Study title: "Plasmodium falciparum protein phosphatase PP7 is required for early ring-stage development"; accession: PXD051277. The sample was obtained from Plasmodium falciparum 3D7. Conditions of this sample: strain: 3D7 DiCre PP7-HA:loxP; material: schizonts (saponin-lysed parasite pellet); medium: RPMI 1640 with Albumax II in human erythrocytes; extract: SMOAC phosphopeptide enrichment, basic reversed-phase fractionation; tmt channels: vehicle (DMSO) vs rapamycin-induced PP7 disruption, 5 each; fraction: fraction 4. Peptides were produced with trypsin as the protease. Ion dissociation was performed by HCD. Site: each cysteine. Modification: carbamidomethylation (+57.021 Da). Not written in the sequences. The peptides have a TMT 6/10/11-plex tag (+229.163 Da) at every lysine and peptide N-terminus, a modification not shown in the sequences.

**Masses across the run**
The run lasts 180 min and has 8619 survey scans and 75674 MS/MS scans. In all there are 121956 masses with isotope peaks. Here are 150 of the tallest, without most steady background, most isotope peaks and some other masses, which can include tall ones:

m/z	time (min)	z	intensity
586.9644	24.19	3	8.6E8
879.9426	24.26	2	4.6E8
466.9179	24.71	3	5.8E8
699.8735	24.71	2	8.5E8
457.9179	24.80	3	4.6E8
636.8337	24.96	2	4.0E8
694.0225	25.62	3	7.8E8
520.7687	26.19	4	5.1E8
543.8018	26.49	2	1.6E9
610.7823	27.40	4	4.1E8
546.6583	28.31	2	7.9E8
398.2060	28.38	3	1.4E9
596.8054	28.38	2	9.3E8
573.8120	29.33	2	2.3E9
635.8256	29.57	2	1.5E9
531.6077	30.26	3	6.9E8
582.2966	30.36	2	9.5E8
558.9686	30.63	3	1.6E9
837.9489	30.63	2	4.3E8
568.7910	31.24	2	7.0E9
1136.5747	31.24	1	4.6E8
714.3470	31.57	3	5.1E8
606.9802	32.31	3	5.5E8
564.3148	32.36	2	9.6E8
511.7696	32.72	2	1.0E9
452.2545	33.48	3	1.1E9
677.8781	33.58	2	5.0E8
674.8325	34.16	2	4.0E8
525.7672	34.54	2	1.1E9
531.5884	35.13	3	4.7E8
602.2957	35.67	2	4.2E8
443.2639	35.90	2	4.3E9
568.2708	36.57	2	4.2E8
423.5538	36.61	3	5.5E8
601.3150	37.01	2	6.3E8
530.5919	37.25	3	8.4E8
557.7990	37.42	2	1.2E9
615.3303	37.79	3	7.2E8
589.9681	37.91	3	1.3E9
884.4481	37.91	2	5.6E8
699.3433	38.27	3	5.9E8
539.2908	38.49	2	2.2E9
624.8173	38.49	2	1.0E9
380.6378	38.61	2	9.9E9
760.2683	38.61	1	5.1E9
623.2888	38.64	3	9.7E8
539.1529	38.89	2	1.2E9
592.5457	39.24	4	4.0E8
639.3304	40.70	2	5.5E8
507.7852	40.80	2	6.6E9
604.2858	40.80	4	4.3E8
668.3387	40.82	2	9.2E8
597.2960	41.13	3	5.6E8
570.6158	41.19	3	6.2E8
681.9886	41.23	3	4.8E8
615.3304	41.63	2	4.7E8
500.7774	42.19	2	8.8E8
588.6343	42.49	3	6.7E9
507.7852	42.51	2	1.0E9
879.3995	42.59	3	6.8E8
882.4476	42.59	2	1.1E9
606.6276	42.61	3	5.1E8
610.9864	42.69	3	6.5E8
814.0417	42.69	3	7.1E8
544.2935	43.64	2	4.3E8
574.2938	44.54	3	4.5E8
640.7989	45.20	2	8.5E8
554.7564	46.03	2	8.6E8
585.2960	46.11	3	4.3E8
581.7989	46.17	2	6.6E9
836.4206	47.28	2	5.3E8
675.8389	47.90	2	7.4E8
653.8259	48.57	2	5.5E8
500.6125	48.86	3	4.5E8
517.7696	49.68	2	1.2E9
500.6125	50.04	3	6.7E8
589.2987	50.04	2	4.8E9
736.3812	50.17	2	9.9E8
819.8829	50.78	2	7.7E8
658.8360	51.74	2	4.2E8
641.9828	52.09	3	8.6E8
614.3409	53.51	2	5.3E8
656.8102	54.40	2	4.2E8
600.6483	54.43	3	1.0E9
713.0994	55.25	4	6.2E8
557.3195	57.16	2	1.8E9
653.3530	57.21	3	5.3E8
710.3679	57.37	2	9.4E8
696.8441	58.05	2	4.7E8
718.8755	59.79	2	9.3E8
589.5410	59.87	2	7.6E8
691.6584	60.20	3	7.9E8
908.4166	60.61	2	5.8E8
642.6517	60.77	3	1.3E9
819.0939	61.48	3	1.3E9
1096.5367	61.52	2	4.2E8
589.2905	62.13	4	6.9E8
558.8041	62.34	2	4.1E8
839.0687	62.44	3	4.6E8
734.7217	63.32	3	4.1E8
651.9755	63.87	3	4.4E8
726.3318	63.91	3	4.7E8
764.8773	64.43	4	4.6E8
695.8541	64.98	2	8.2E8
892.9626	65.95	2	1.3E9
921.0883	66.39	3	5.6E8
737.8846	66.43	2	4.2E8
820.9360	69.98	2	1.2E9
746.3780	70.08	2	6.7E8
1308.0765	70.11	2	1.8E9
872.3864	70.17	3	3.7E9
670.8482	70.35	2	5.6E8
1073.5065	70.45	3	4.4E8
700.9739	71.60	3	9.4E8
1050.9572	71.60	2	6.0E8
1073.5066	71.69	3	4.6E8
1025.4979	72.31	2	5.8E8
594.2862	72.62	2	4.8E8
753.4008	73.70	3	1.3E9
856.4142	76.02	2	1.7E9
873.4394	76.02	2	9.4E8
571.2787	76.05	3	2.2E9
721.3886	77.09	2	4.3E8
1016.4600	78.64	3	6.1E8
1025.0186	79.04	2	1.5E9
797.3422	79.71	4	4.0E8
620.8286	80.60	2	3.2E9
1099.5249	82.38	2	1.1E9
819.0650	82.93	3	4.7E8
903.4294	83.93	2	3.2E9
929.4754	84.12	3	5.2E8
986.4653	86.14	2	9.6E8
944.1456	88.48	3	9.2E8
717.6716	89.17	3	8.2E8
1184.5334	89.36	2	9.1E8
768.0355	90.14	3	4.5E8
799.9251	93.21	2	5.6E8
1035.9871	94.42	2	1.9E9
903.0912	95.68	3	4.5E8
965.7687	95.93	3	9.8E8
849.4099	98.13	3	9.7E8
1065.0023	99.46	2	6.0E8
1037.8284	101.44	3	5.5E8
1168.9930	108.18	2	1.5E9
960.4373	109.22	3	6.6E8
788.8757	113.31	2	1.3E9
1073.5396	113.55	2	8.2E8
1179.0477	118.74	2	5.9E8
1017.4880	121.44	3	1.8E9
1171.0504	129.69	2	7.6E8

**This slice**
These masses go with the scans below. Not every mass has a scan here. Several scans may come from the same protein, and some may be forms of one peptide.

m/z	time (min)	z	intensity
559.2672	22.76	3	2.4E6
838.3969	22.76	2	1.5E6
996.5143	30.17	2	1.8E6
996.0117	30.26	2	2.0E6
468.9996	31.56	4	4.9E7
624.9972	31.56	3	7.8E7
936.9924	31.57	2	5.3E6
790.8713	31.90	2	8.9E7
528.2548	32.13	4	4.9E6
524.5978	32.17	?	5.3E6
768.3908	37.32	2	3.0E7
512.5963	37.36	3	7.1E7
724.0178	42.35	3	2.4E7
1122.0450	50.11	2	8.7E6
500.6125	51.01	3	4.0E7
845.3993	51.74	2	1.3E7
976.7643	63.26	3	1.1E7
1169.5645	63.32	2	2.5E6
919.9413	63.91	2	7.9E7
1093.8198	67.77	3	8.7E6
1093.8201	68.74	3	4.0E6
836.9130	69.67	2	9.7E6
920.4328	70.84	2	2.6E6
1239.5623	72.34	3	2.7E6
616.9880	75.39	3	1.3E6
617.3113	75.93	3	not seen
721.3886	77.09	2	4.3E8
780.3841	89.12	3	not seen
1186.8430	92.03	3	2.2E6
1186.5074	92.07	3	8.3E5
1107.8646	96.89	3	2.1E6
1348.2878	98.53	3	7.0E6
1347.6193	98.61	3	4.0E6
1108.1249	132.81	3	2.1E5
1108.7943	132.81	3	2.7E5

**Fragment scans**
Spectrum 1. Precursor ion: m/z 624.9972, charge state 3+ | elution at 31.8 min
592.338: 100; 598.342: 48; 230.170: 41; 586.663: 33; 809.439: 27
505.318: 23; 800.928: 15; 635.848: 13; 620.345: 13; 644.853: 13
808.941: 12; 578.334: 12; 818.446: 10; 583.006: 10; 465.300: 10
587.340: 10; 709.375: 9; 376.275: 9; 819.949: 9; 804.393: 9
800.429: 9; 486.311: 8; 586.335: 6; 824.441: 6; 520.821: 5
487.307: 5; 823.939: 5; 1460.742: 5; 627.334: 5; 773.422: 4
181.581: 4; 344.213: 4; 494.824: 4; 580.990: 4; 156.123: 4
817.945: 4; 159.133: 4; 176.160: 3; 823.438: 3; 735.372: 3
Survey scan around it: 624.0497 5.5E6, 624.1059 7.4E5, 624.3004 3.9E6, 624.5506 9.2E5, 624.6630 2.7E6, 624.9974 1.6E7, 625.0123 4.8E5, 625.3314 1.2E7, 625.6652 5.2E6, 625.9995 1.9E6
Peptide call: NNKRS(ph)DDEK - 99%
From: Uncharacterized protein (PF3D7_0530300, C0H4G8)
Peak identities: whole tag 230.17, b1 344.21, y1 376.28, b4++ 486.31, y2-H2O 487.31, y2 505.32, b5-H3PO4++ 520.82, b6-H3PO4++ 578.33, prec-H3PO4+++ 592.34, y3 620.35, b7-H3PO4++ 635.85, y4 735.37, y5-H3PO4 804.39

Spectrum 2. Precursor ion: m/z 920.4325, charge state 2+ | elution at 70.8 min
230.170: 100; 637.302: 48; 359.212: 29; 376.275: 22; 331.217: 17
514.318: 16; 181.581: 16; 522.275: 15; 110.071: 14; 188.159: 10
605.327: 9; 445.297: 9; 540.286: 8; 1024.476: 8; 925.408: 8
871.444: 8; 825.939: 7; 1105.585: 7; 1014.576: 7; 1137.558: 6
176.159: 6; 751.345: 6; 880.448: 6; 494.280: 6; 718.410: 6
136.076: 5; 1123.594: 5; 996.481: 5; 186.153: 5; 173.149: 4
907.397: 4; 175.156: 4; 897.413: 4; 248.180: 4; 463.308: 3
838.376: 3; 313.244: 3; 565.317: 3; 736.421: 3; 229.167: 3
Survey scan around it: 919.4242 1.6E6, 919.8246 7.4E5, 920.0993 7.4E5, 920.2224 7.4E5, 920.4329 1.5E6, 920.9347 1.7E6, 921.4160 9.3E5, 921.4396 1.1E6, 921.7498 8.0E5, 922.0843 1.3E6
Peptide call: EYNNSSVLCS(ph)K via the M+1 peak - 30% or EY(ph)N(deam)NSSVLCSK - 10% or EYNNSS(ph)VLCSK via the M+1 peak - 10% or EYNNS(ph)SVLCSK via the M+1 peak - 10%
From: Uncharacterized protein (PF3D7_0530300, C0H4G8), if the peptide is right
Peak identities, assuming the first: imm Y 136.08, whole tag 230.17, a1 331.22, b1 359.21, y1 376.28, y2-H3PO4 445.30, a2 494.28, b2 522.28, y3-H3PO4 605.33, y4-H3PO4 718.41, b6-NH3 907.40, y8-H3PO4 1105.59

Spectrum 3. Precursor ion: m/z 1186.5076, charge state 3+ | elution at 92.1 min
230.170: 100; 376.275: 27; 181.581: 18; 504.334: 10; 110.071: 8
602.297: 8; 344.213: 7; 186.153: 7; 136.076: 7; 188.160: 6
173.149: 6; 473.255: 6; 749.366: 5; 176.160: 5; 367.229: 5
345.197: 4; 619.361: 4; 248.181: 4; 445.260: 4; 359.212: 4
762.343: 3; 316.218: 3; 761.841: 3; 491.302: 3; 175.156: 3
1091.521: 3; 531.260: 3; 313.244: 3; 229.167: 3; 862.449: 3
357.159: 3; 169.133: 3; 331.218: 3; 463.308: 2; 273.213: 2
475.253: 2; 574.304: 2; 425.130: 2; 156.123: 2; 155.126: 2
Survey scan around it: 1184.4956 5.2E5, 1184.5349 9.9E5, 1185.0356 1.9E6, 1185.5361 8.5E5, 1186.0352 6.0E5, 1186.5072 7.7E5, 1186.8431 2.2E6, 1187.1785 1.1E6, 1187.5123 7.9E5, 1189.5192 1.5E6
Peptide call: NEEFLNDRCDICPVYEES(ph)DEDDQK - 65% or NEEFLNDRCDICPVY(ph)EESDEDDQK - 25%
From: Cytoadherence linked asexual protein 8 (PF3D7_0831600, A0A143ZVM1)
Peak identities, assuming the first: imm Y 136.08, whole tag 230.17, a1 316.22, b1 344.21, CPV internal 357.16, y1 376.28, a2 445.26, b2 473.26, y2 504.33, a3 574.30, b3 602.30, y3 619.36, b4 749.37, b10++ 761.84, b10++ isotope 762.34, b5 862.45, b7 1091.52

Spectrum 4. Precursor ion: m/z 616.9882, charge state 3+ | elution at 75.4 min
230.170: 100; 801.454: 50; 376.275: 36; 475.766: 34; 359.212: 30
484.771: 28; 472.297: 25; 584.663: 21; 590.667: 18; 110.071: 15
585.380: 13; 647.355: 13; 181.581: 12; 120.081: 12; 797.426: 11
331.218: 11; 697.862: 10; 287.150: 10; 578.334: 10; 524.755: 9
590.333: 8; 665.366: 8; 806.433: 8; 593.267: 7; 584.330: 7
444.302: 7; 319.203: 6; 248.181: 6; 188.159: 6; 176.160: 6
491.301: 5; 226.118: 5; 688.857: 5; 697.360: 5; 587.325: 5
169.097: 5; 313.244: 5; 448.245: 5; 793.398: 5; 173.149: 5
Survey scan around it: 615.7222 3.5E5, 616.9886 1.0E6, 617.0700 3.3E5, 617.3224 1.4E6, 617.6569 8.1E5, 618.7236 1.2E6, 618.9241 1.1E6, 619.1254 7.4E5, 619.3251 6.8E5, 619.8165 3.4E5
Peptide call: EIITDFRS(ph)SDK - 95%
From: Uncharacterized protein (PF3D7_0723300, Q8IBM0)
Peak identities: imm F 120.08, whole tag 230.17, a1 331.22, b1 359.21, y1 376.28, a2 444.30, b2 472.30, y6-H3PO4++ 475.77, y2 491.30, y6++ 524.76, y3 578.33, prec-H3PO4+++ 584.33, b3 585.38, b8-H3PO4++ 587.33, y4-H3PO4 647.36, b5 801.45

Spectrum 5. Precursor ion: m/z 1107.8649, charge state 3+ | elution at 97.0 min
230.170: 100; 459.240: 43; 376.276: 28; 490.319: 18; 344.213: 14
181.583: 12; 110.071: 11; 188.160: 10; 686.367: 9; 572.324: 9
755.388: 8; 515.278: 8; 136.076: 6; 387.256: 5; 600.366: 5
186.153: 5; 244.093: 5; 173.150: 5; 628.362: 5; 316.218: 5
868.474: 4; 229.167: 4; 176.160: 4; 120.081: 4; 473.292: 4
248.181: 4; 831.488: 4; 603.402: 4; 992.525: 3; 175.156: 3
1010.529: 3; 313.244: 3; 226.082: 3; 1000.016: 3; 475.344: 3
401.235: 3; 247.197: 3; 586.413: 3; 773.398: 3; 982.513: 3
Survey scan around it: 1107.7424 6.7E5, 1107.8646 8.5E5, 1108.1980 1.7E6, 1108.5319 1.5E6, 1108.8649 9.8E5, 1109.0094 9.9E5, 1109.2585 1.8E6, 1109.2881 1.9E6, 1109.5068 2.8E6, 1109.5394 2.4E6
Peptide call: NDINS(ph)INEDTNRNEYFLENNINK - 45% or NDINSINEDTNRNEY(ph)FLENNINK - 30% or NDINSINEDT(ph)NRNEYFLENNINK - 20%
From: Uncharacterized protein (PF3D7_0530300, C0H4G8)
Peak identities, assuming the first: imm F 120.08, imm Y 136.08, NE-H2O internal 226.08, whole tag 230.17, NE internal 244.09, a1 316.22, b1 344.21, y1 376.28, b2 459.24, y2-NH3 473.29, y2 490.32, b3 572.32, y3 603.40, b4 686.37, b5-H3PO4 755.39, y5 831.49, b6-H3PO4 868.47, b7-H3PO4 982.51

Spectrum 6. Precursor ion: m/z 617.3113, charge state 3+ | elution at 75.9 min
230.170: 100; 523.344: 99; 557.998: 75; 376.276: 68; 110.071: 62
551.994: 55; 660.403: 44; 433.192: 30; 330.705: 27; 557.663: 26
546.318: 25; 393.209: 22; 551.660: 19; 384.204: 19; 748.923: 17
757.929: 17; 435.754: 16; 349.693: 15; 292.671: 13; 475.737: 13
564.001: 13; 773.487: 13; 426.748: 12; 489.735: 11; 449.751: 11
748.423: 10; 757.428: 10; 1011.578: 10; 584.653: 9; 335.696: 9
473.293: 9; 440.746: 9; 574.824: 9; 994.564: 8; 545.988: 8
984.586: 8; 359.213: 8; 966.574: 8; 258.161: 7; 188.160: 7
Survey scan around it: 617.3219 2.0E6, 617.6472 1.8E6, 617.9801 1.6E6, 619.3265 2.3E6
Peptide call: S(ph)EAQNIIDMYK - 40% or SEAQNIIDMY(ph)K - 20%
From: EMP1 protein (A0A5P1A128), if the peptide is right
Peak identities, assuming the first: whole tag 230.17, y3++ 335.70, y1 376.28, y4-H2O++ 384.20, y4++ 393.21, y5-H2O++ 440.75, y5++ 449.75, prec-H3PO4+++ 584.65, y6-NH3 994.56, y6 1011.58

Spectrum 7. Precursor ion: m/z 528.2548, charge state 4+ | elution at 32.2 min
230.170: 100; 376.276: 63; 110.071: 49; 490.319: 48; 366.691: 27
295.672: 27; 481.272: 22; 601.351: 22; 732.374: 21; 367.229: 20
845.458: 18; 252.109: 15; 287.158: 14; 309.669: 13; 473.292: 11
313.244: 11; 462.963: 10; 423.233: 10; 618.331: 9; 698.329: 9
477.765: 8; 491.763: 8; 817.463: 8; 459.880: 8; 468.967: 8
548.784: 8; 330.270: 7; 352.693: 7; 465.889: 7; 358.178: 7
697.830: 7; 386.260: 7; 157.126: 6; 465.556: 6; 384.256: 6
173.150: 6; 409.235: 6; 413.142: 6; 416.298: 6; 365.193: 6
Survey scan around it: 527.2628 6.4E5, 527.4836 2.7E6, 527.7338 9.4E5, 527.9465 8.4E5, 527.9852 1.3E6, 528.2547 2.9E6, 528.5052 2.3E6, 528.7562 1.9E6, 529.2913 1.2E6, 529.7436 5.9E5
Peptide call: HNHNIHNS(ph)NDQNK - 99%
From: Uncharacterized protein (PF3D7_0723300, Q8IBM0)
Peak identities: imm H 110.07, whole tag 230.17, NH internal 252.11, b3++ 309.67, b4-NH3++ 358.18, HNI internal 365.19, b4++ 366.69, b1 367.23, y1 376.28, b5++ 423.23, y2-NH3 473.29, b2 481.27, y2 490.32, b6++ 491.76, b7++ 548.78, y3-NH3 601.35, b3 618.33, b10-H3PO4++ 697.83, b10-H3PO4++ isotope 698.33, b4 732.37, a5 817.46, b5 845.46

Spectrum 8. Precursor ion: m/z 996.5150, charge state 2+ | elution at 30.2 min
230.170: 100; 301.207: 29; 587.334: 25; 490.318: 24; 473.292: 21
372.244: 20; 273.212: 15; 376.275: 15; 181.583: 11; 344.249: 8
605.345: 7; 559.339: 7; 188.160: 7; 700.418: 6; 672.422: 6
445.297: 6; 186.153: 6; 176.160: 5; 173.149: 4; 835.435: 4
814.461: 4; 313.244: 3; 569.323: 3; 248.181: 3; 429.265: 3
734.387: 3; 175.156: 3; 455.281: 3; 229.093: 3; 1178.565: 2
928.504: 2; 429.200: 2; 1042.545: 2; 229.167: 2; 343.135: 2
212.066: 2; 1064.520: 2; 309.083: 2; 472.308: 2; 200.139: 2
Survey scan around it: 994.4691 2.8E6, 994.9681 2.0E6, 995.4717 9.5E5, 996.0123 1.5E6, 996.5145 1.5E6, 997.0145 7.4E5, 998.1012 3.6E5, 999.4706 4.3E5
Peptide call: AATNINNNNTEDNK via the M+1 peak - 98%
From: Zinc finger (CCCH type) protein, putative (PF3D7_1315400, A0A5K1K8E3)
Peak identities: NN internal 229.09, whole tag 230.17, a1 273.21, b1 301.21, NNN internal 343.14, a2 344.25, b2 372.24, y1 376.28, a3 445.30, b3-H2O 455.28, y2-H2O 472.31, b3 473.29, y2 490.32, a4 559.34, b4-H2O 569.32, b4 587.33, y3 605.35, a5 672.42, b5 700.42, y4 734.39, b6 814.46, y5 835.44, b7 928.50, b8 1042.55

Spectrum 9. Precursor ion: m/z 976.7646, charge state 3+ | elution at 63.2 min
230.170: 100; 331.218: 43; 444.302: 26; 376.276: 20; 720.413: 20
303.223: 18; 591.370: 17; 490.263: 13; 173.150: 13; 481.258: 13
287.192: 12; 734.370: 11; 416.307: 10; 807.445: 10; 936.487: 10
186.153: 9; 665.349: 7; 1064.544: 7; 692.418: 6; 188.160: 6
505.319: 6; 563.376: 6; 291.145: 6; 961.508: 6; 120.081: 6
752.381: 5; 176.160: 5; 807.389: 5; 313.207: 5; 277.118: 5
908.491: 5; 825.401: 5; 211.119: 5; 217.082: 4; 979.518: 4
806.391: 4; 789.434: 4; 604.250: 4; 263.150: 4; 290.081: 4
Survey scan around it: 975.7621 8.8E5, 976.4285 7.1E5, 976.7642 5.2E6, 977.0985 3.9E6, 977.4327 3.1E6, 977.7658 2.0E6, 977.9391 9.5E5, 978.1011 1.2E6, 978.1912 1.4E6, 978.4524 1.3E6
Peptide call: TIFESEQCEES(ph)NADARSCEK - 95%
From: Uncharacterized protein (PF3D7_0723300, Q8IBM0)
Peak identities: imm F 120.08, ES internal 217.08, whole tag 230.17, FE internal 277.12, CE internal 290.08, a1 303.22, b1 331.22, y1 376.28, a2 416.31, b2 444.30, y6-H2O++ 481.26, y6++ 490.26, y2 505.32, a3 563.38, b3 591.37, y3 665.35, a4 692.42, b4 720.41, y4-H2O 734.37, y4 752.38, b5-H2O 789.43, b5 807.45, a6 908.49, b6 936.49, y6-H2O 961.51, y6 979.52, b7 1064.54

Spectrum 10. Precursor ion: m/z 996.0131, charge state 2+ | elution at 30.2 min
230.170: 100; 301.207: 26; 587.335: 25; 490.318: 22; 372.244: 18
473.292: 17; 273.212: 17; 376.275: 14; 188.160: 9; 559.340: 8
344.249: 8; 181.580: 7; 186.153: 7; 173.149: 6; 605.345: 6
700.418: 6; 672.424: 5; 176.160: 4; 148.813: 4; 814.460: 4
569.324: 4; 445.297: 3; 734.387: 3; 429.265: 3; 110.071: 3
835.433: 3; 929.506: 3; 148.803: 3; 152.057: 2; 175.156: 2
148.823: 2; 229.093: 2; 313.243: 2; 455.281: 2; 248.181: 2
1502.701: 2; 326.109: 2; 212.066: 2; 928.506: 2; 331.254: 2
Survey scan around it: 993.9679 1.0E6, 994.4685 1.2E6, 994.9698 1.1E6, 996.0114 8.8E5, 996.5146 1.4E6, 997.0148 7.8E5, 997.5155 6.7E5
Peptide call: AATNINNNNTEDNK - 99%
From: Zinc finger (CCCH type) protein, putative (PF3D7_1315400, A0A5K1K8E3)
Peak identities: NN internal 229.09, whole tag 230.17, a1 273.21, b1 301.21, a2 344.25, b2 372.24, y1 376.28, a3 445.30, b3-H2O 455.28, b3 473.29, y2 490.32, a4 559.34, b4-H2O 569.32, b4 587.34, y3 605.35, a5 672.42, b5 700.42, y4 734.39, b6 814.46, y5 835.43, b7 928.51

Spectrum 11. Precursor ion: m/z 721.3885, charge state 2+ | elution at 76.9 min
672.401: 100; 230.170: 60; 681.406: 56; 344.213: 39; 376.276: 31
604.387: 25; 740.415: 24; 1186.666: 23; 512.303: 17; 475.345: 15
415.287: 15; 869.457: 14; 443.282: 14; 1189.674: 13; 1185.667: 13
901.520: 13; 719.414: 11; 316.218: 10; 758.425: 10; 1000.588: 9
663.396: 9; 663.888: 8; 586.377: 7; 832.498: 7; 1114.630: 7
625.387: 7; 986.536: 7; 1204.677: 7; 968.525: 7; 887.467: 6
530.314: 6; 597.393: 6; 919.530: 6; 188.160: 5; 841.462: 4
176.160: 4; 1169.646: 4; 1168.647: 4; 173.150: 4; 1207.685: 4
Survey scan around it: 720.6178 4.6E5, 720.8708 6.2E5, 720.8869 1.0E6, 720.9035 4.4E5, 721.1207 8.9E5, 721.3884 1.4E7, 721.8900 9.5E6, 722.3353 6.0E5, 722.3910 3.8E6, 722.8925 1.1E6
Peptide call: NVS(ph)LDEVK - 99%
From: Uncharacterized protein (PF3D7_0530300, C0H4G8)
Peak identities: whole tag 230.17, a1 316.22, b1 344.21, y1 376.28, a2 415.29, b2 443.28, y2 475.35, b3-H3PO4 512.30, y3-H2O 586.38, y3 604.39, b4-H3PO4 625.39, prec-H3PO4++ 672.40, y4 719.41, b5-H3PO4 740.42, y5 832.50, b6-H3PO4 869.46, y6-H3PO4 901.52, b7-H3PO4 968.53, y7-H3PO4 1000.59

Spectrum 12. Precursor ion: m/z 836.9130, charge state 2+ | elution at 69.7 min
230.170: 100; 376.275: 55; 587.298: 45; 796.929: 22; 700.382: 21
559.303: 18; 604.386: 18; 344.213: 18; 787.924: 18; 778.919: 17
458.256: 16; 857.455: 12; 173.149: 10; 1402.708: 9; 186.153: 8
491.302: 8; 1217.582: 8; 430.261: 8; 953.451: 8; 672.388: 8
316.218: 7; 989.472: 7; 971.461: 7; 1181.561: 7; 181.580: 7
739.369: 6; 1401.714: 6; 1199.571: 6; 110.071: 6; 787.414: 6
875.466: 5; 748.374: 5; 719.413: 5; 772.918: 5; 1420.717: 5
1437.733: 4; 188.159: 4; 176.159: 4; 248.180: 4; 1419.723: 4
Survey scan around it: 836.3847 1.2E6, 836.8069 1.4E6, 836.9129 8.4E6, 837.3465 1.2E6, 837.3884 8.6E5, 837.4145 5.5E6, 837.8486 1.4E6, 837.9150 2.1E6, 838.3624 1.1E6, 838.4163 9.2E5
Peptide call: NNELSS(ph)DLDK - 95%
From: Histone chaperone ASF1, putative (PF3D7_1224500, Q8I5H2)
Peak identities: whole tag 230.17, a1 316.22, b1 344.21, y1 376.28, a2 430.26, b2 458.26, y2 491.30, a3 559.30, b3 587.30, y3 604.39, a4 672.39, b4 700.38, y4 719.41, b5 787.41, prec-H3PO4++ 787.92, y6-H3PO4 875.47, b7-H3PO4 971.46, b9-H3PO4 1199.57

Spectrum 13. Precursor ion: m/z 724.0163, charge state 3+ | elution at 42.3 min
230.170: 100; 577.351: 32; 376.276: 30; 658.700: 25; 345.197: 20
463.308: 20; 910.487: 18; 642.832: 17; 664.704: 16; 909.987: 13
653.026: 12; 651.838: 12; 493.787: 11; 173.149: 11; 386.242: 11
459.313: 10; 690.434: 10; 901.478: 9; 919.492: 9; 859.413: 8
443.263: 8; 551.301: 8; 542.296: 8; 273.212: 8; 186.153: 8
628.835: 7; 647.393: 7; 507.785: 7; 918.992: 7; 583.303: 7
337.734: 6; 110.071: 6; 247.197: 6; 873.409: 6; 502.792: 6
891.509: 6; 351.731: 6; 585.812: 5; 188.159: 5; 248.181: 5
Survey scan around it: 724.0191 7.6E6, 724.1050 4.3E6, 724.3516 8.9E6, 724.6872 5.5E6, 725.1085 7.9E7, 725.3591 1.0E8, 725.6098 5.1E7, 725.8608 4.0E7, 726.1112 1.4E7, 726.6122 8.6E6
Peptide call: DKS(ph)NES(ph)SNINSK - 55% or DKS(ph)NESS(ph)NINSK - 45%
From: Uncharacterized protein (PF3D7_0723300, Q8IBM0)
Peak identities, assuming the first: whole tag 230.17, b1 345.20, b2++ 351.73, y1 376.28, b3-H3PO4++ 386.24, b4-H3PO4++ 443.26, y2 463.31, b5-H3PO4++ 507.79, y3 577.35, y4 690.43, y6 891.51

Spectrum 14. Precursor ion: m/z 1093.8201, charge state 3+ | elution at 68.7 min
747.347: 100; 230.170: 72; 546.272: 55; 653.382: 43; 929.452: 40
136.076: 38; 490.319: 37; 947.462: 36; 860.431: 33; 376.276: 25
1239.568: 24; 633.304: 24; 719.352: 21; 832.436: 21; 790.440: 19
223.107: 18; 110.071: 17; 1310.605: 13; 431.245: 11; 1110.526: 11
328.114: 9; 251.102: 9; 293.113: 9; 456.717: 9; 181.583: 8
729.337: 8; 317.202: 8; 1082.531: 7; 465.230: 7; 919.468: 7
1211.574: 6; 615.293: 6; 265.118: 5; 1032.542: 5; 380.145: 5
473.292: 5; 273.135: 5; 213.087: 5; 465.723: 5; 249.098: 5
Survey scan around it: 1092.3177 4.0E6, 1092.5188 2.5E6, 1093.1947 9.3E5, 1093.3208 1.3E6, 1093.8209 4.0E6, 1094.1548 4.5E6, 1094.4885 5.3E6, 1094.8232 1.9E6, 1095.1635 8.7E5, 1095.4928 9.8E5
Peptide call: SNDSNISYEALPDDTS(ph)NDNQHYNK - 60% or SNDSNISYEALPDDT(ph)SNDNQHYNK - 40%
From: Uncharacterized protein (PF3D7_0530300, C0H4G8)
Peak identities, assuming the first: imm H 110.07, imm Y 136.08, PD internal 213.09, SY-CO internal 223.11, whole tag 230.17, SY internal 251.10, YE-CO internal 265.12, YE internal 293.11, b1 317.20, PDD internal 328.11, y1 376.28, SYE internal 380.15, b2 431.25, y2-NH3 473.29, y2 490.32, b3 546.27, b4-H2O 615.29, b4 633.30, y3 653.38, a5 719.35, b5-H2O 729.34, b5 747.35, y4 790.44, a6 832.44, b6 860.43, a7 919.47, b7-H2O 929.45, b7 947.46, y6 1032.54, a8 1082.53, b8 1110.53, a9 1211.57, b9 1239.57, b10 1310.61

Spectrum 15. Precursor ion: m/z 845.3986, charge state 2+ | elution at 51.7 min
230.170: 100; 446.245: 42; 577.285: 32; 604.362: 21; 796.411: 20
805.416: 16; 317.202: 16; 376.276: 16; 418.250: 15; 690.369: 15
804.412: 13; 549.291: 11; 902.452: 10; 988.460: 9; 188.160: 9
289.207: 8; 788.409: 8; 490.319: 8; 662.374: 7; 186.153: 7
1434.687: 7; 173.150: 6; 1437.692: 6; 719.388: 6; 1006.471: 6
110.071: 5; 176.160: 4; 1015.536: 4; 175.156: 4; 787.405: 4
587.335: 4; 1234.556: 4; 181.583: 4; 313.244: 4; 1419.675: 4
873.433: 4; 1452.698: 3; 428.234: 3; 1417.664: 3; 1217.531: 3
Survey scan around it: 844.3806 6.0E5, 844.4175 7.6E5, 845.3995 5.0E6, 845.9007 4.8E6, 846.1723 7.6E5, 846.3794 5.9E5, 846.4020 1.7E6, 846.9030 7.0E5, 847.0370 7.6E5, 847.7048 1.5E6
Peptide call: SEMLNS(ph)DNNK - 99%
From: Uncharacterized protein (PF3D7_0530300, C0H4G8)
Peak identities: whole tag 230.17, a1 289.21, b1 317.20, y1 376.28, a2 418.25, b2-H2O 428.23, b2 446.25, y2 490.32, a3 549.29, b3 577.29, y3-NH3 587.34, y3 604.36, a4 662.37, b4 690.37, y4 719.39, y5-H3PO4 788.41, prec-H3PO4++ 796.41, b5 804.41, b6-H3PO4 873.43, y6-H3PO4 902.45, b7-H3PO4 988.46, y7-H3PO4 1015.54

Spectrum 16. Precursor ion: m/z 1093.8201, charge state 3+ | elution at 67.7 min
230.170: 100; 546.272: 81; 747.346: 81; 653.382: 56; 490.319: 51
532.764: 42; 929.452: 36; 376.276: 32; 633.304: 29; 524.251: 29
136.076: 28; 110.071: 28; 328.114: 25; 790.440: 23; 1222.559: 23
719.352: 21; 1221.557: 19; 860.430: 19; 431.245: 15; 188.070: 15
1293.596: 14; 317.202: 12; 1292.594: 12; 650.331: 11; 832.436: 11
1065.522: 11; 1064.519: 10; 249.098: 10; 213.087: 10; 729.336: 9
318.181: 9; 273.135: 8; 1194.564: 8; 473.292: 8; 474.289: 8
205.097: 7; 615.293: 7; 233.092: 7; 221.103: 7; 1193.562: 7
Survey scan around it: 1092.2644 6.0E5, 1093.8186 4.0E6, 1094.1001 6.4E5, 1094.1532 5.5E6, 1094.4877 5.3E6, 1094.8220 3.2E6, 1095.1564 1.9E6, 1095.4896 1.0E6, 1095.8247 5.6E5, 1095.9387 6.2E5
Peptide call: SNDSNIS(ph)YEALPDDTSNDNQHYNK - 98%
From: Uncharacterized protein (PF3D7_0530300, C0H4G8)
Peak identities: imm H 110.07, imm Y 136.08, PD internal 213.09, whole tag 230.17, b1 317.20, PDD internal 328.11, y1 376.28, b2 431.25, y2-NH3 473.29, y2 490.32, b3 546.27, b4-H2O 615.29, b4 633.30, y3 653.38, a5 719.35, b5-H2O 729.34, b5 747.35, y4 790.44, a6 832.44, b6 860.43, b7-H3PO4 929.45, b9-H3PO4 1221.56, b9-H3PO4 isotope 1222.56, b10-H3PO4 1292.59, b10-H3PO4 isotope 1293.60

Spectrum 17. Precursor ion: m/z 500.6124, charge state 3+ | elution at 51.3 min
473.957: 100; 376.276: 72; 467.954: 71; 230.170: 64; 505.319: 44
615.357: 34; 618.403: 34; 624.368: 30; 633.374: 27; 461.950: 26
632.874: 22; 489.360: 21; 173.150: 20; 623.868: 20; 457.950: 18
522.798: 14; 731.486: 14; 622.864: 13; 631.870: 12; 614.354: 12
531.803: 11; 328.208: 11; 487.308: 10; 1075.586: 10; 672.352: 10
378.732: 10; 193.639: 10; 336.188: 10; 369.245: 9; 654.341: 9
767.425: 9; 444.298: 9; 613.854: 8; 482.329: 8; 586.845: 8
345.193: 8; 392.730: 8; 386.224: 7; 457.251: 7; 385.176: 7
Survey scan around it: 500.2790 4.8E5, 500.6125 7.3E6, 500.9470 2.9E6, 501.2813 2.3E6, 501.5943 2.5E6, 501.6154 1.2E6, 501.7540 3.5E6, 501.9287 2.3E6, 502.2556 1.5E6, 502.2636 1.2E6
Peptide call: S(ph)SERLIEK - 50% or SS(ph)ERLIEK - 45%
From: Uncharacterized protein (PF3D7_0723300, Q8IBM0)
Peak identities, assuming the first: whole tag 230.17, b4-H3PO4++ 336.19, y1 376.28, b4++ 385.18, b2-H3PO4 386.22, b5-H3PO4++ 392.73, y5++ 444.30, prec-H3PO4+++ 467.95, y2-H2O 487.31, y2 505.32, y3 618.40, y4 731.49

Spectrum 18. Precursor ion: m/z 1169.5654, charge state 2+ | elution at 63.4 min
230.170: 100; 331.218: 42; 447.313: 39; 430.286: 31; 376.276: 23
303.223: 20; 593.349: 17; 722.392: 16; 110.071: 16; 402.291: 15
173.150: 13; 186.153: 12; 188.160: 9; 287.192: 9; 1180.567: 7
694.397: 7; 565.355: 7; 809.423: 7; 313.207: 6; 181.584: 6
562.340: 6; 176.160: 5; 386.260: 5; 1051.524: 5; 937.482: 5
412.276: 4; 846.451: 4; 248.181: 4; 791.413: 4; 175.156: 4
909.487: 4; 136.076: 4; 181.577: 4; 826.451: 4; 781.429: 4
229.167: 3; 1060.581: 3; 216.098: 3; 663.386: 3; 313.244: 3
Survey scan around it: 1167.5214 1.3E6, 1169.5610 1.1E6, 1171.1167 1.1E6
Peptide call: TVYESQNETIS(ph)NTDAK - 85% or TVYESQNET(ph)ISNTDAK - 10%
From: Uncharacterized protein (PF3D7_0723300, Q8IBM0)
Peak identities, assuming the first: imm Y 136.08, SQ internal 216.10, whole tag 230.17, a1 303.22, b1 331.22, y1 376.28, a2 402.29, b2-H2O 412.28, b2 430.29, y2 447.31, y3 562.34, a3 565.36, b3 593.35, y4 663.39, a4 694.40, b4 722.39, a5 781.43, b5-H2O 791.41, b5 809.42, y6-H3PO4 846.45, a6 909.49, b6 937.48, b7 1051.52, y8-H3PO4 1060.58, b8 1180.57

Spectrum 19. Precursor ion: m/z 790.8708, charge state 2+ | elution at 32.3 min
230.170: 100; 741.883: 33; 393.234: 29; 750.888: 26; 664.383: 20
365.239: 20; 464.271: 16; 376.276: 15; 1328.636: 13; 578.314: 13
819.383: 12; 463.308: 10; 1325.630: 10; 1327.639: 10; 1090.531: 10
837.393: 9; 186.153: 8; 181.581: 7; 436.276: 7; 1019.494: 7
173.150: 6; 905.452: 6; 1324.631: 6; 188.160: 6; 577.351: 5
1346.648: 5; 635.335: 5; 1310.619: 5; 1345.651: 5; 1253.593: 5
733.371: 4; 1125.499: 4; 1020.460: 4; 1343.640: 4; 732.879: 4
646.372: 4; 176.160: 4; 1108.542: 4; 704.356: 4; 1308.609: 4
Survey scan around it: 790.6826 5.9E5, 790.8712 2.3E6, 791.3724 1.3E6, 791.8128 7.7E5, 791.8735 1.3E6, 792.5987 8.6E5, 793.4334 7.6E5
Peptide call: YANGS(ph)DSNSK - 80% or YANGSDS(ph)NSK - 15%
From: Zinc finger (CCCH type) protein, putative (PF3D7_1315400, A0A5K1K8E3)
Peak identities, assuming the first: whole tag 230.17, a1 365.24, y1 376.28, b1 393.23, a2 436.28, y2 463.31, b2 464.27, y3 577.35, b3 578.31, b4 635.34, y4-H2O 646.37, y4 664.38, b5-H3PO4 704.36, prec-H3PO4++ 741.88, b6-H3PO4 819.38, y7-H3PO4 905.45, y8-H3PO4 1019.49, b8-H3PO4 1020.46, y9-H3PO4 1090.53

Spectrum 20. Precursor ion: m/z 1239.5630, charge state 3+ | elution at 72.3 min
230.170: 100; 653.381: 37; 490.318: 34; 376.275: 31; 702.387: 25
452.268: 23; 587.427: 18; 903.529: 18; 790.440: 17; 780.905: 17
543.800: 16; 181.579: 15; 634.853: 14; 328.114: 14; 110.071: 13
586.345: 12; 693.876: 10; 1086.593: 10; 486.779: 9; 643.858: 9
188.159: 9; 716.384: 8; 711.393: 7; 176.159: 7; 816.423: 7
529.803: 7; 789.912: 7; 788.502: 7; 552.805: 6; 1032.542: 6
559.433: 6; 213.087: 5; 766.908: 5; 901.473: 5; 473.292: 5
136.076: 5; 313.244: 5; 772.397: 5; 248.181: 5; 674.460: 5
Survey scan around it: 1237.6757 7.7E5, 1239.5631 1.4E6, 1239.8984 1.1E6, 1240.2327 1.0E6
Peptide call: KSNDS(ph)NISYEALPDDTS(ph)NDNQHYNK - 45% or KSNDS(ph)NISYEALPDDT(ph)SNDNQHYNK - 30% or KSNDSNIS(ph)YEALPDDTS(ph)NDNQHYNK - 10% or KSNDSNIS(ph)YEALPDDT(ph)SNDNQHYNK - 5%
From: Uncharacterized protein (PF3D7_0530300, C0H4G8)
Peak identities, assuming the first: imm H 110.07, imm Y 136.08, PD internal 213.09, whole tag 230.17, PDD internal 328.11, y1 376.28, b4++ 452.27, y2-NH3 473.29, b5-H3PO4++ 486.78, y2 490.32, b6-H3PO4++ 543.80, a1 559.43, b1 587.43, b8-H3PO4++ 643.86, y3 653.38, b2 674.46, b3 788.50, b10-H3PO4++ 789.91, y4 790.44, y5-NH3 901.47, b4 903.53, y6 1032.54, b6-H3PO4 1086.59

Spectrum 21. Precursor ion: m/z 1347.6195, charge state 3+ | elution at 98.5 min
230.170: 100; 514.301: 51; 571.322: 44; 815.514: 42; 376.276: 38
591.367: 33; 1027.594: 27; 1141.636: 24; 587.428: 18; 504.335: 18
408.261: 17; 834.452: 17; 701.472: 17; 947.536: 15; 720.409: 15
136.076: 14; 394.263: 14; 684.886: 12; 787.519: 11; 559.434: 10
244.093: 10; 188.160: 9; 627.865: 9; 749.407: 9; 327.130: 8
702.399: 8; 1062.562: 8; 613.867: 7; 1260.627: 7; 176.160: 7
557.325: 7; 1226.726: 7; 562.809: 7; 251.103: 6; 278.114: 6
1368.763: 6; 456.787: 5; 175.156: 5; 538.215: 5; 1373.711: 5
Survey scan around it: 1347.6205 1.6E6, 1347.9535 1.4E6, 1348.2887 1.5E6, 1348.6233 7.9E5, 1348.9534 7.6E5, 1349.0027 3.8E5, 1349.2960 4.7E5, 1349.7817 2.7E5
Peptide call: KNNPDNINECNNYDYNEIS(ph)EDLNESQK - 98%
From: Uncharacterized protein (PF3D7_0530300, C0H4G8)
Peak identities: imm Y 136.08, whole tag 230.17, NE internal 244.09, NY internal 278.11, NPD internal 327.13, y1 376.28, b3++ 408.26, b4++ 456.79, y2 504.34, b5++ 514.30, a1 559.43, b6-NH3++ 562.81, b6++ 571.32, b1 587.43, y3 591.37, b7++ 627.87, b8++ 684.89, b2 701.47, y4-H2O 702.40, y4 720.41, b9++ 749.41, a3 787.52, b3 815.51, y5 834.45, y6 947.54, b5 1027.59, y7 1062.56, b6 1141.64, y9-H3PO4 1260.63, b8 1368.76, y10-H3PO4 1373.71

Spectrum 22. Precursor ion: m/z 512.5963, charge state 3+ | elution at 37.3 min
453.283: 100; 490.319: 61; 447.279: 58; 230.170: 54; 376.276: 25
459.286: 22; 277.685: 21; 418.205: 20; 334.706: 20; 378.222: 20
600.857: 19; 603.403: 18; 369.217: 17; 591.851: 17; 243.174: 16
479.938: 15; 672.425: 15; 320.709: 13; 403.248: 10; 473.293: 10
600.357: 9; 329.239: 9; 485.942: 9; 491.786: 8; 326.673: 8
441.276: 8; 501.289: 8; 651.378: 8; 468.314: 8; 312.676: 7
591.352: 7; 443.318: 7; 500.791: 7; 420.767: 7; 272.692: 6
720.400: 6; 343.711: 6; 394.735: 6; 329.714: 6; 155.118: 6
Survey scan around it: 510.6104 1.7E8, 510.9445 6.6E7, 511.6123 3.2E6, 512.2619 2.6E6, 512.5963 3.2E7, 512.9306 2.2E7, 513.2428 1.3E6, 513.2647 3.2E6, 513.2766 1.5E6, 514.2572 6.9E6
Peptide call: VRS(ph)NS(ph)INK - 99%
From: Uncharacterized protein (PF3D7_0530300, C0H4G8)
Peak identities: whole tag 230.17, b2++ 243.17, b3-H3PO4++ 277.69, b3++ 326.67, b1 329.24, b4-H3PO4++ 334.71, y1 376.28, b5-H3PO4++ 418.21, b2-NH3 468.31, y2-NH3 473.29, prec-H3PO4+++ 479.94, y2 490.32, y3 603.40, y4-H3PO4 672.43

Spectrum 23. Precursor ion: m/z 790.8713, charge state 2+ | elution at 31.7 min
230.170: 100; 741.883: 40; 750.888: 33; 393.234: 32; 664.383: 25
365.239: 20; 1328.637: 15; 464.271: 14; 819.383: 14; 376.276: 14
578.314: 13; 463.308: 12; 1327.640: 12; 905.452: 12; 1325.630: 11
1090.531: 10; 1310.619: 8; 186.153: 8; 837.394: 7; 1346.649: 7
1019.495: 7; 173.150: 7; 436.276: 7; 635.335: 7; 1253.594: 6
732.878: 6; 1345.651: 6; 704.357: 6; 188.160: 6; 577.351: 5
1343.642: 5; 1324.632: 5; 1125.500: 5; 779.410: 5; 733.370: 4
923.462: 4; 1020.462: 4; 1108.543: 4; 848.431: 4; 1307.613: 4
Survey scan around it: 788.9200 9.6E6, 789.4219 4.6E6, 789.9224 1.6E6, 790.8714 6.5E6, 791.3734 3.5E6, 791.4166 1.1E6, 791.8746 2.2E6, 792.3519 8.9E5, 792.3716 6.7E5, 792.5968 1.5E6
Peptide call: YANGS(ph)DSNSK - 99%
From: Zinc finger (CCCH type) protein, putative (PF3D7_1315400, A0A5K1K8E3)
Peak identities: whole tag 230.17, a1 365.24, y1 376.28, b1 393.23, a2 436.28, y2 463.31, b2 464.27, y3 577.35, b3 578.31, b4 635.34, y4 664.38, b5-H3PO4 704.36, prec-H3PO4++ 741.88, y5 779.41, b6-H3PO4 819.38, y6-H3PO4 848.43, y7-H3PO4 905.45, y8-H3PO4 1019.50, b8-H3PO4 1020.46, y9-H3PO4 1090.53

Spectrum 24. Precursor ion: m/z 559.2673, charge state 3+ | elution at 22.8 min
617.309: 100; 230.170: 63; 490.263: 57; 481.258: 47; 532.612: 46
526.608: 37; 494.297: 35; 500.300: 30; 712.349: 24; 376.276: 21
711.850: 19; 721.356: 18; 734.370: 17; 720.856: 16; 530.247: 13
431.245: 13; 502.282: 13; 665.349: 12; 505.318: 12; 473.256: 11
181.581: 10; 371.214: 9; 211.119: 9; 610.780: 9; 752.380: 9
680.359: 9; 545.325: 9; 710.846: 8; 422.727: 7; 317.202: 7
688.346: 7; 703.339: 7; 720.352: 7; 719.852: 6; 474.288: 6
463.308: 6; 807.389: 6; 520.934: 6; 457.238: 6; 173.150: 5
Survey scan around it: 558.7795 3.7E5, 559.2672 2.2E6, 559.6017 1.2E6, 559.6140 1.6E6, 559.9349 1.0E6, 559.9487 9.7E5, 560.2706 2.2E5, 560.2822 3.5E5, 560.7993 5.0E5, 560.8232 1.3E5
Compared with scan 9, this peptide measures about 1252.49 Da lighter. Shared peaks include scan 9's y1, y2 and y3.
Peptide call: SNADARS(ph)CEK - 99%
From: Uncharacterized protein (PF3D7_0723300, Q8IBM0)
Peak identities: whole tag 230.17, b1 317.20, y1 376.28, b6++ 422.73, b2 431.25, b7-H3PO4++ 457.24, a3 474.29, y6-H3PO4++ 481.26, b3 502.28, y2 505.32, prec-H3PO4+++ 526.61, y6++ 530.25, b4 617.31, y3 665.35, b5 688.35, y4-H3PO4 734.37

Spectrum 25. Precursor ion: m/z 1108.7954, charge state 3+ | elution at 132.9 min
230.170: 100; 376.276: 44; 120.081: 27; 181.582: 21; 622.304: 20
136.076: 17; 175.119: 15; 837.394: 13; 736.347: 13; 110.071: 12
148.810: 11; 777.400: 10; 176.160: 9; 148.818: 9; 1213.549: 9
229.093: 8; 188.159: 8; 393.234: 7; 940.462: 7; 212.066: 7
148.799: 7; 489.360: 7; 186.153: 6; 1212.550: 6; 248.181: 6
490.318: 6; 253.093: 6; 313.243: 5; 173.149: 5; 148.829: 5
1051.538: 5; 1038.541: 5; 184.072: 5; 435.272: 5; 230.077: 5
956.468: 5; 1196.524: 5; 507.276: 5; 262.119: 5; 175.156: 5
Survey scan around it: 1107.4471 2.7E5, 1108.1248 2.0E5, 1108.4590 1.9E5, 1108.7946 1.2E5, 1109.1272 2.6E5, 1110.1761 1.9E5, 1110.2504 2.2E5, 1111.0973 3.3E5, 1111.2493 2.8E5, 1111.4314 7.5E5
Peptide call: YNDNTFNNITYDT(ph)S(ph)SNEYNNNFIR via the M+2 peak - 10% or YNDNTFNNITYDTS(ph)S(ph)NEYNNNFIR via the M+2 peak - 10% or YNDNTFNNIT(ph)YDTSS(ph)NEYNNNFIR via the M+2 peak - 10% or YNDNTFNNITY(ph)DTSS(ph)NEYNNNFIR via the M+2 peak - 10%
From: Uncharacterized protein (PF3D7_0530300, C0H4G8), if the peptide is right
Peak identities, assuming the first: imm F 120.08, imm Y 136.08, y1 175.12, whole tag 230.17, b1 393.23, y3 435.27, b2 507.28, b3 622.30, b4 736.35, y6 777.40, b5 837.39, y7 940.46, b8 1212.55, b8 isotope 1213.55

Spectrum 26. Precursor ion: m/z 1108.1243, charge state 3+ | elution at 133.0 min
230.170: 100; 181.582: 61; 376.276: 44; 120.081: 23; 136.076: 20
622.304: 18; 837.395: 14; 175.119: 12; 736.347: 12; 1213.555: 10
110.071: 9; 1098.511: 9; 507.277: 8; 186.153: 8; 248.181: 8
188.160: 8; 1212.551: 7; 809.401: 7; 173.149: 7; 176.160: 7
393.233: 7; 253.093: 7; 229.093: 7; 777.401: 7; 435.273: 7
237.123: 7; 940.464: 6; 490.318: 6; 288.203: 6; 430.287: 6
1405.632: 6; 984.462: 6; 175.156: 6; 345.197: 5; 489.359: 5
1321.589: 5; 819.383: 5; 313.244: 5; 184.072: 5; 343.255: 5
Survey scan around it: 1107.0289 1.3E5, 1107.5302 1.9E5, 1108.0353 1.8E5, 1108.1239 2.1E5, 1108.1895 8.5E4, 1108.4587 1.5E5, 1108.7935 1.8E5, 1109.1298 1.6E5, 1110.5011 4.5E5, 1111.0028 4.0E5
Peptide call: YNDNTFNNITYDTS(ph)S(ph)NEYNNNFIR - 15% or YNDNTFNNITYDT(ph)S(ph)SNEYNNNFIR - 10% or YNDNTFNNITY(ph)DTSS(ph)NEYNNNFIR - 10% or YNDNTFNNIT(ph)YDTSS(ph)NEYNNNFIR - 10%
From: Uncharacterized protein (PF3D7_0530300, C0H4G8), if the peptide is right
Peak identities, assuming the first: imm F 120.08, imm Y 136.08, y1 175.12, whole tag 230.17, y2 288.20, b1 393.23, y3 435.27, b2 507.28, b3 622.30, b4 736.35, y6 777.40, a5 809.40, b5-H2O 819.38, b5 837.40, y7 940.46, b6 984.46, b7 1098.51, b8 1212.55, b8 isotope 1213.56

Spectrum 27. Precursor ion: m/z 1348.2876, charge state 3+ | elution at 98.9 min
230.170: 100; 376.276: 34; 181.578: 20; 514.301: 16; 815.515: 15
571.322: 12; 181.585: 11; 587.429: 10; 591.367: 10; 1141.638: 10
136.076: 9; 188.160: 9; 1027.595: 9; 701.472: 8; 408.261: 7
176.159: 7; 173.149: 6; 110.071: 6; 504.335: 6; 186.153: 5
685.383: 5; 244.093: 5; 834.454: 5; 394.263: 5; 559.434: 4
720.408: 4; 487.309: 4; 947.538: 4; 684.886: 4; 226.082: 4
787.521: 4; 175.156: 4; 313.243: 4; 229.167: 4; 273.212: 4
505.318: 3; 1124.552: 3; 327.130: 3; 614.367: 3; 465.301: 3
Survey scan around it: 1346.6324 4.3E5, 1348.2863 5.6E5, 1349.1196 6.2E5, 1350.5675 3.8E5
Peptide call: KNNPDNINECNNYDYNEIS(ph)EDLNESQK via the M+2 peak - 55% or KNNPDNINECNNY(ph)DYNEISEDLNESQK via the M+2 peak - 15% or KNNPDNINECNNYDY(ph)NEISEDLNESQK via the M+2 peak - 15%
From: Uncharacterized protein (PF3D7_0530300, C0H4G8)
Peak identities, assuming the first: imm Y 136.08, NE-H2O internal 226.08, whole tag 230.17, NE internal 244.09, NPD internal 327.13, y1 376.28, b3++ 408.26, y2-NH3 487.31, y2 504.34, b5++ 514.30, a1 559.43, b6++ 571.32, b1 587.43, y3 591.37, b8++ 684.89, b8++ isotope 685.38, b2 701.47, y4 720.41, a3 787.52, b3 815.52, y5 834.45, y6 947.54, b5 1027.60, b6 1141.64

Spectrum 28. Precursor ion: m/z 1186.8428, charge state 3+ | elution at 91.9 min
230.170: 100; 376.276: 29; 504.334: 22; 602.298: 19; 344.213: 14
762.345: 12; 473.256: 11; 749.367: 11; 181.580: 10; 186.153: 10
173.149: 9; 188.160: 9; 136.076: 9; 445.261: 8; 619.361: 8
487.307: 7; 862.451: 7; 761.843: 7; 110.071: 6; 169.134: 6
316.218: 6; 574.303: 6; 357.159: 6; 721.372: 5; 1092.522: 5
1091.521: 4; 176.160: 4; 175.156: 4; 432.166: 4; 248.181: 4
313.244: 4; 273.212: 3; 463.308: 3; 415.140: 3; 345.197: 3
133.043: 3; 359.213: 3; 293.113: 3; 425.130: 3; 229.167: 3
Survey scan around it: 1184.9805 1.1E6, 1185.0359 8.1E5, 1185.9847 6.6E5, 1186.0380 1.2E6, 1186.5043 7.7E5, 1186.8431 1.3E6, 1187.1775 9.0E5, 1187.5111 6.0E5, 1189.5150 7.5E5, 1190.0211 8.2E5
Peptide call: NEEFLNDRCDICPVYEES(ph)DEDDQK via the M+1 peak - 65% or NEEFLNDRCDICPVY(ph)EESDEDDQK via the M+1 peak - 25%
From: Cytoadherence linked asexual protein 8 (PF3D7_0831600, A0A143ZVM1)
Peak identities, assuming the first: imm C(cam) 133.04, imm Y 136.08, whole tag 230.17, YE internal 293.11, a1 316.22, b1 344.21, CPV internal 357.16, y1 376.28, DRC internal 432.17, a2 445.26, b2 473.26, y2-NH3 487.31, y2 504.33, a3 574.30, b3 602.30, y3 619.36, a4 721.37, b4 749.37, b10++ 761.84, b10++ isotope 762.35, b5 862.45, b7 1091.52, b7 isotope 1092.52

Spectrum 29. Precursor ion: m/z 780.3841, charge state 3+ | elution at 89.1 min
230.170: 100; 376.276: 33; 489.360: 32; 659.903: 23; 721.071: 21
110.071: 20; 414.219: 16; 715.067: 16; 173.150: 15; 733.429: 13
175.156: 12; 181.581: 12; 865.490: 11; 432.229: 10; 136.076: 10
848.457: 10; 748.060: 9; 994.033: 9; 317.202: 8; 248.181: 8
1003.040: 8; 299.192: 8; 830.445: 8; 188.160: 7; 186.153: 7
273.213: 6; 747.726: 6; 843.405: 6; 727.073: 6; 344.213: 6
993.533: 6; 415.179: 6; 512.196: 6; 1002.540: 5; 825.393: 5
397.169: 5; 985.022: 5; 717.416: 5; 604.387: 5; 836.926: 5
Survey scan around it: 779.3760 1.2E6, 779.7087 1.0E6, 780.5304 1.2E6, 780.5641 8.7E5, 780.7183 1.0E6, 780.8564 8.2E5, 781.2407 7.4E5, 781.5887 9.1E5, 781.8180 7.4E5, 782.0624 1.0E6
Peptide call: not identified

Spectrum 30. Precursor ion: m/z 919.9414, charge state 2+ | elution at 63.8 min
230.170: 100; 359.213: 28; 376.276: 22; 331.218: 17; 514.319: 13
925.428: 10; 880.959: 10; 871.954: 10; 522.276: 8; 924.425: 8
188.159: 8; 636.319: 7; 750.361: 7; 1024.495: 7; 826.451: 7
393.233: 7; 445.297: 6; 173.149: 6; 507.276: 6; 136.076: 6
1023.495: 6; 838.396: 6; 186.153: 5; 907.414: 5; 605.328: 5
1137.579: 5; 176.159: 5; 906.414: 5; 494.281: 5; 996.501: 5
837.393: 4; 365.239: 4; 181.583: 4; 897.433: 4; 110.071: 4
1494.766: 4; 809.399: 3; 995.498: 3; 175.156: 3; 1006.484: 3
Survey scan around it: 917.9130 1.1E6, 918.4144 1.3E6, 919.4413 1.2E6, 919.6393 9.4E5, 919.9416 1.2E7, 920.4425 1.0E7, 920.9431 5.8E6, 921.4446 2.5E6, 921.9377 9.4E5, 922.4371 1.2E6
Peptide call: EYNNSSVLCS(ph)K - 99%
From: Uncharacterized protein (PF3D7_0530300, C0H4G8)
Peak identities: imm Y 136.08, whole tag 230.17, a1 331.22, b1 359.21, y1 376.28, y2-H3PO4 445.30, a2 494.28, b2 522.28, y3-H3PO4 605.33, b3 636.32, b4 750.36, a5 809.40, b5 837.39, b6-H2O 906.41, b6-H2O isotope 907.41, b6 924.43, a7 995.50, b7 1023.50, b7 isotope 1024.50

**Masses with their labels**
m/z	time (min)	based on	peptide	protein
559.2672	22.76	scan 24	SNADARS(ph)CEK	Uncharacterized protein (Q8IBM0)
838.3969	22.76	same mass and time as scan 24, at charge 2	SNADARS(ph)CEK	Uncharacterized protein (Q8IBM0)
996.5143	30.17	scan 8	AATNINNNNTEDNK via the M+1 peak	Zinc finger (CCCH type) protein, putative (A0A5K1K8E3)
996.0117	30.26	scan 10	AATNINNNNTEDNK	Zinc finger (CCCH type) protein, putative (A0A5K1K8E3)
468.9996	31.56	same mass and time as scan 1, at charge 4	NNKRS(ph)DDEK	Uncharacterized protein (C0H4G8)
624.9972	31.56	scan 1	NNKRS(ph)DDEK	Uncharacterized protein (C0H4G8)
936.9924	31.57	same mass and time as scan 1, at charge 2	NNKRS(ph)DDEK	Uncharacterized protein (C0H4G8)
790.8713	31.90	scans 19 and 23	YANGS(ph)DSNSK	Zinc finger (CCCH type) protein, putative (A0A5K1K8E3)
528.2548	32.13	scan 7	HNHNIHNS(ph)NDQNK	Uncharacterized protein (Q8IBM0)
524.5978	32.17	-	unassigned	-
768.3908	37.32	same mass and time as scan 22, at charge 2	VRS(ph)NS(ph)INK	Uncharacterized protein (C0H4G8)
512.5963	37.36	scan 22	VRS(ph)NS(ph)INK	Uncharacterized protein (C0H4G8)
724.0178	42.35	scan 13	DKS(ph)NES(ph)SNINSK (site uncertain)	Uncharacterized protein (Q8IBM0)
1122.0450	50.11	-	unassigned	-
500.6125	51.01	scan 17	S(ph)SERLIEK (site uncertain)	Uncharacterized protein (Q8IBM0)
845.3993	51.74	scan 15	SEMLNS(ph)DNNK	Uncharacterized protein (C0H4G8)
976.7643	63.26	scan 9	TIFESEQCEES(ph)NADARSCEK	Uncharacterized protein (Q8IBM0)
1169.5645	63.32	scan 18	TVYESQNETIS(ph)NTDAK (site uncertain)	Uncharacterized protein (Q8IBM0)
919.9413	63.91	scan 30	EYNNSSVLCS(ph)K	Uncharacterized protein (C0H4G8)
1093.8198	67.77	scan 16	SNDSNIS(ph)YEALPDDTSNDNQHYNK	Uncharacterized protein (C0H4G8)
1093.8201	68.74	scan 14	SNDSNISYEALPDDTS(ph)NDNQHYNK (site uncertain)	Uncharacterized protein (C0H4G8)
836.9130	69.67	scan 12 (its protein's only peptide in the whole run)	NNELSS(ph)DLDK	Histone chaperone ASF1, putative (Q8I5H2) (rests on one peptide)
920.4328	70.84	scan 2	EYNNSSVLCS(ph)K via the M+1 peak (only a guess)	Uncharacterized protein (C0H4G8), if the peptide is right
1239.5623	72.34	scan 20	KSNDS(ph)NISYEALPDDTS(ph)NDNQHYNK (site uncertain)	Uncharacterized protein (C0H4G8)
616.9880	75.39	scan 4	EIITDFRS(ph)SDK	Uncharacterized protein (Q8IBM0)
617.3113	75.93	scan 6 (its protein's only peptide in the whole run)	S(ph)EAQNIIDMYK (only a guess)	EMP1 protein (A0A5P1A128), if the peptide is right (rests on one peptide)
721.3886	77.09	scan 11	NVS(ph)LDEVK	Uncharacterized protein (C0H4G8)
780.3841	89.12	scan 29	unassigned	-
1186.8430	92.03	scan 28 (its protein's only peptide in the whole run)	NEEFLNDRCDICPVYEES(ph)DEDDQK via the M+1 peak (site uncertain)	Cytoadherence linked asexual protein 8 (A0A143ZVM1) (rests on one peptide)
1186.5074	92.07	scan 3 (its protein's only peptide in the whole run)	NEEFLNDRCDICPVYEES(ph)DEDDQK (site uncertain)	Cytoadherence linked asexual protein 8 (A0A143ZVM1) (rests on one peptide)
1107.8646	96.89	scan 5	NDINS(ph)INEDTNRNEYFLENNINK (site uncertain)	Uncharacterized protein (C0H4G8)
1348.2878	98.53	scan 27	KNNPDNINECNNYDYNEIS(ph)EDLNESQK via the M+2 peak (site uncertain)	Uncharacterized protein (C0H4G8)
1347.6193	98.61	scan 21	KNNPDNINECNNYDYNEIS(ph)EDLNESQK	Uncharacterized protein (C0H4G8)
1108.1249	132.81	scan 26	YNDNTFNNITYDTS(ph)S(ph)NEYNNNFIR (only a guess)	Uncharacterized protein (C0H4G8), if the peptide is right
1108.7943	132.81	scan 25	YNDNTFNNITYDT(ph)S(ph)SNEYNNNFIR via the M+2 peak (only a guess)	Uncharacterized protein (C0H4G8), if the peptide is right

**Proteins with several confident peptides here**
- Scans 1, 5, 11, 14, 15, 16, 20, 21, 22, 27 and 30: 9 peptides of Uncharacterized protein (PF3D7_0530300, C0H4G8). These scans cover residues 158-165, 277-284, 379-401, 422-446, 466-476, 484-492, 682-708 and 980-989 of its 1446 residues. Scans 2, 25 and 26 may belong here too.
- Scans 4, 7, 9, 13, 17, 18 and 24: 7 peptides of Uncharacterized protein (PF3D7_0723300, Q8IBM0). These scans cover residues 150-161, 269-281, 342-365, 510-529 and 854-864 of its 880 residues.
- Scans 8, 10, 19 and 23: 2 peptides of Zinc finger (CCCH type) protein, putative (PF3D7_1315400, A0A5K1K8E3). These scans cover residues 16-25 and 254-267 of its 419 residues.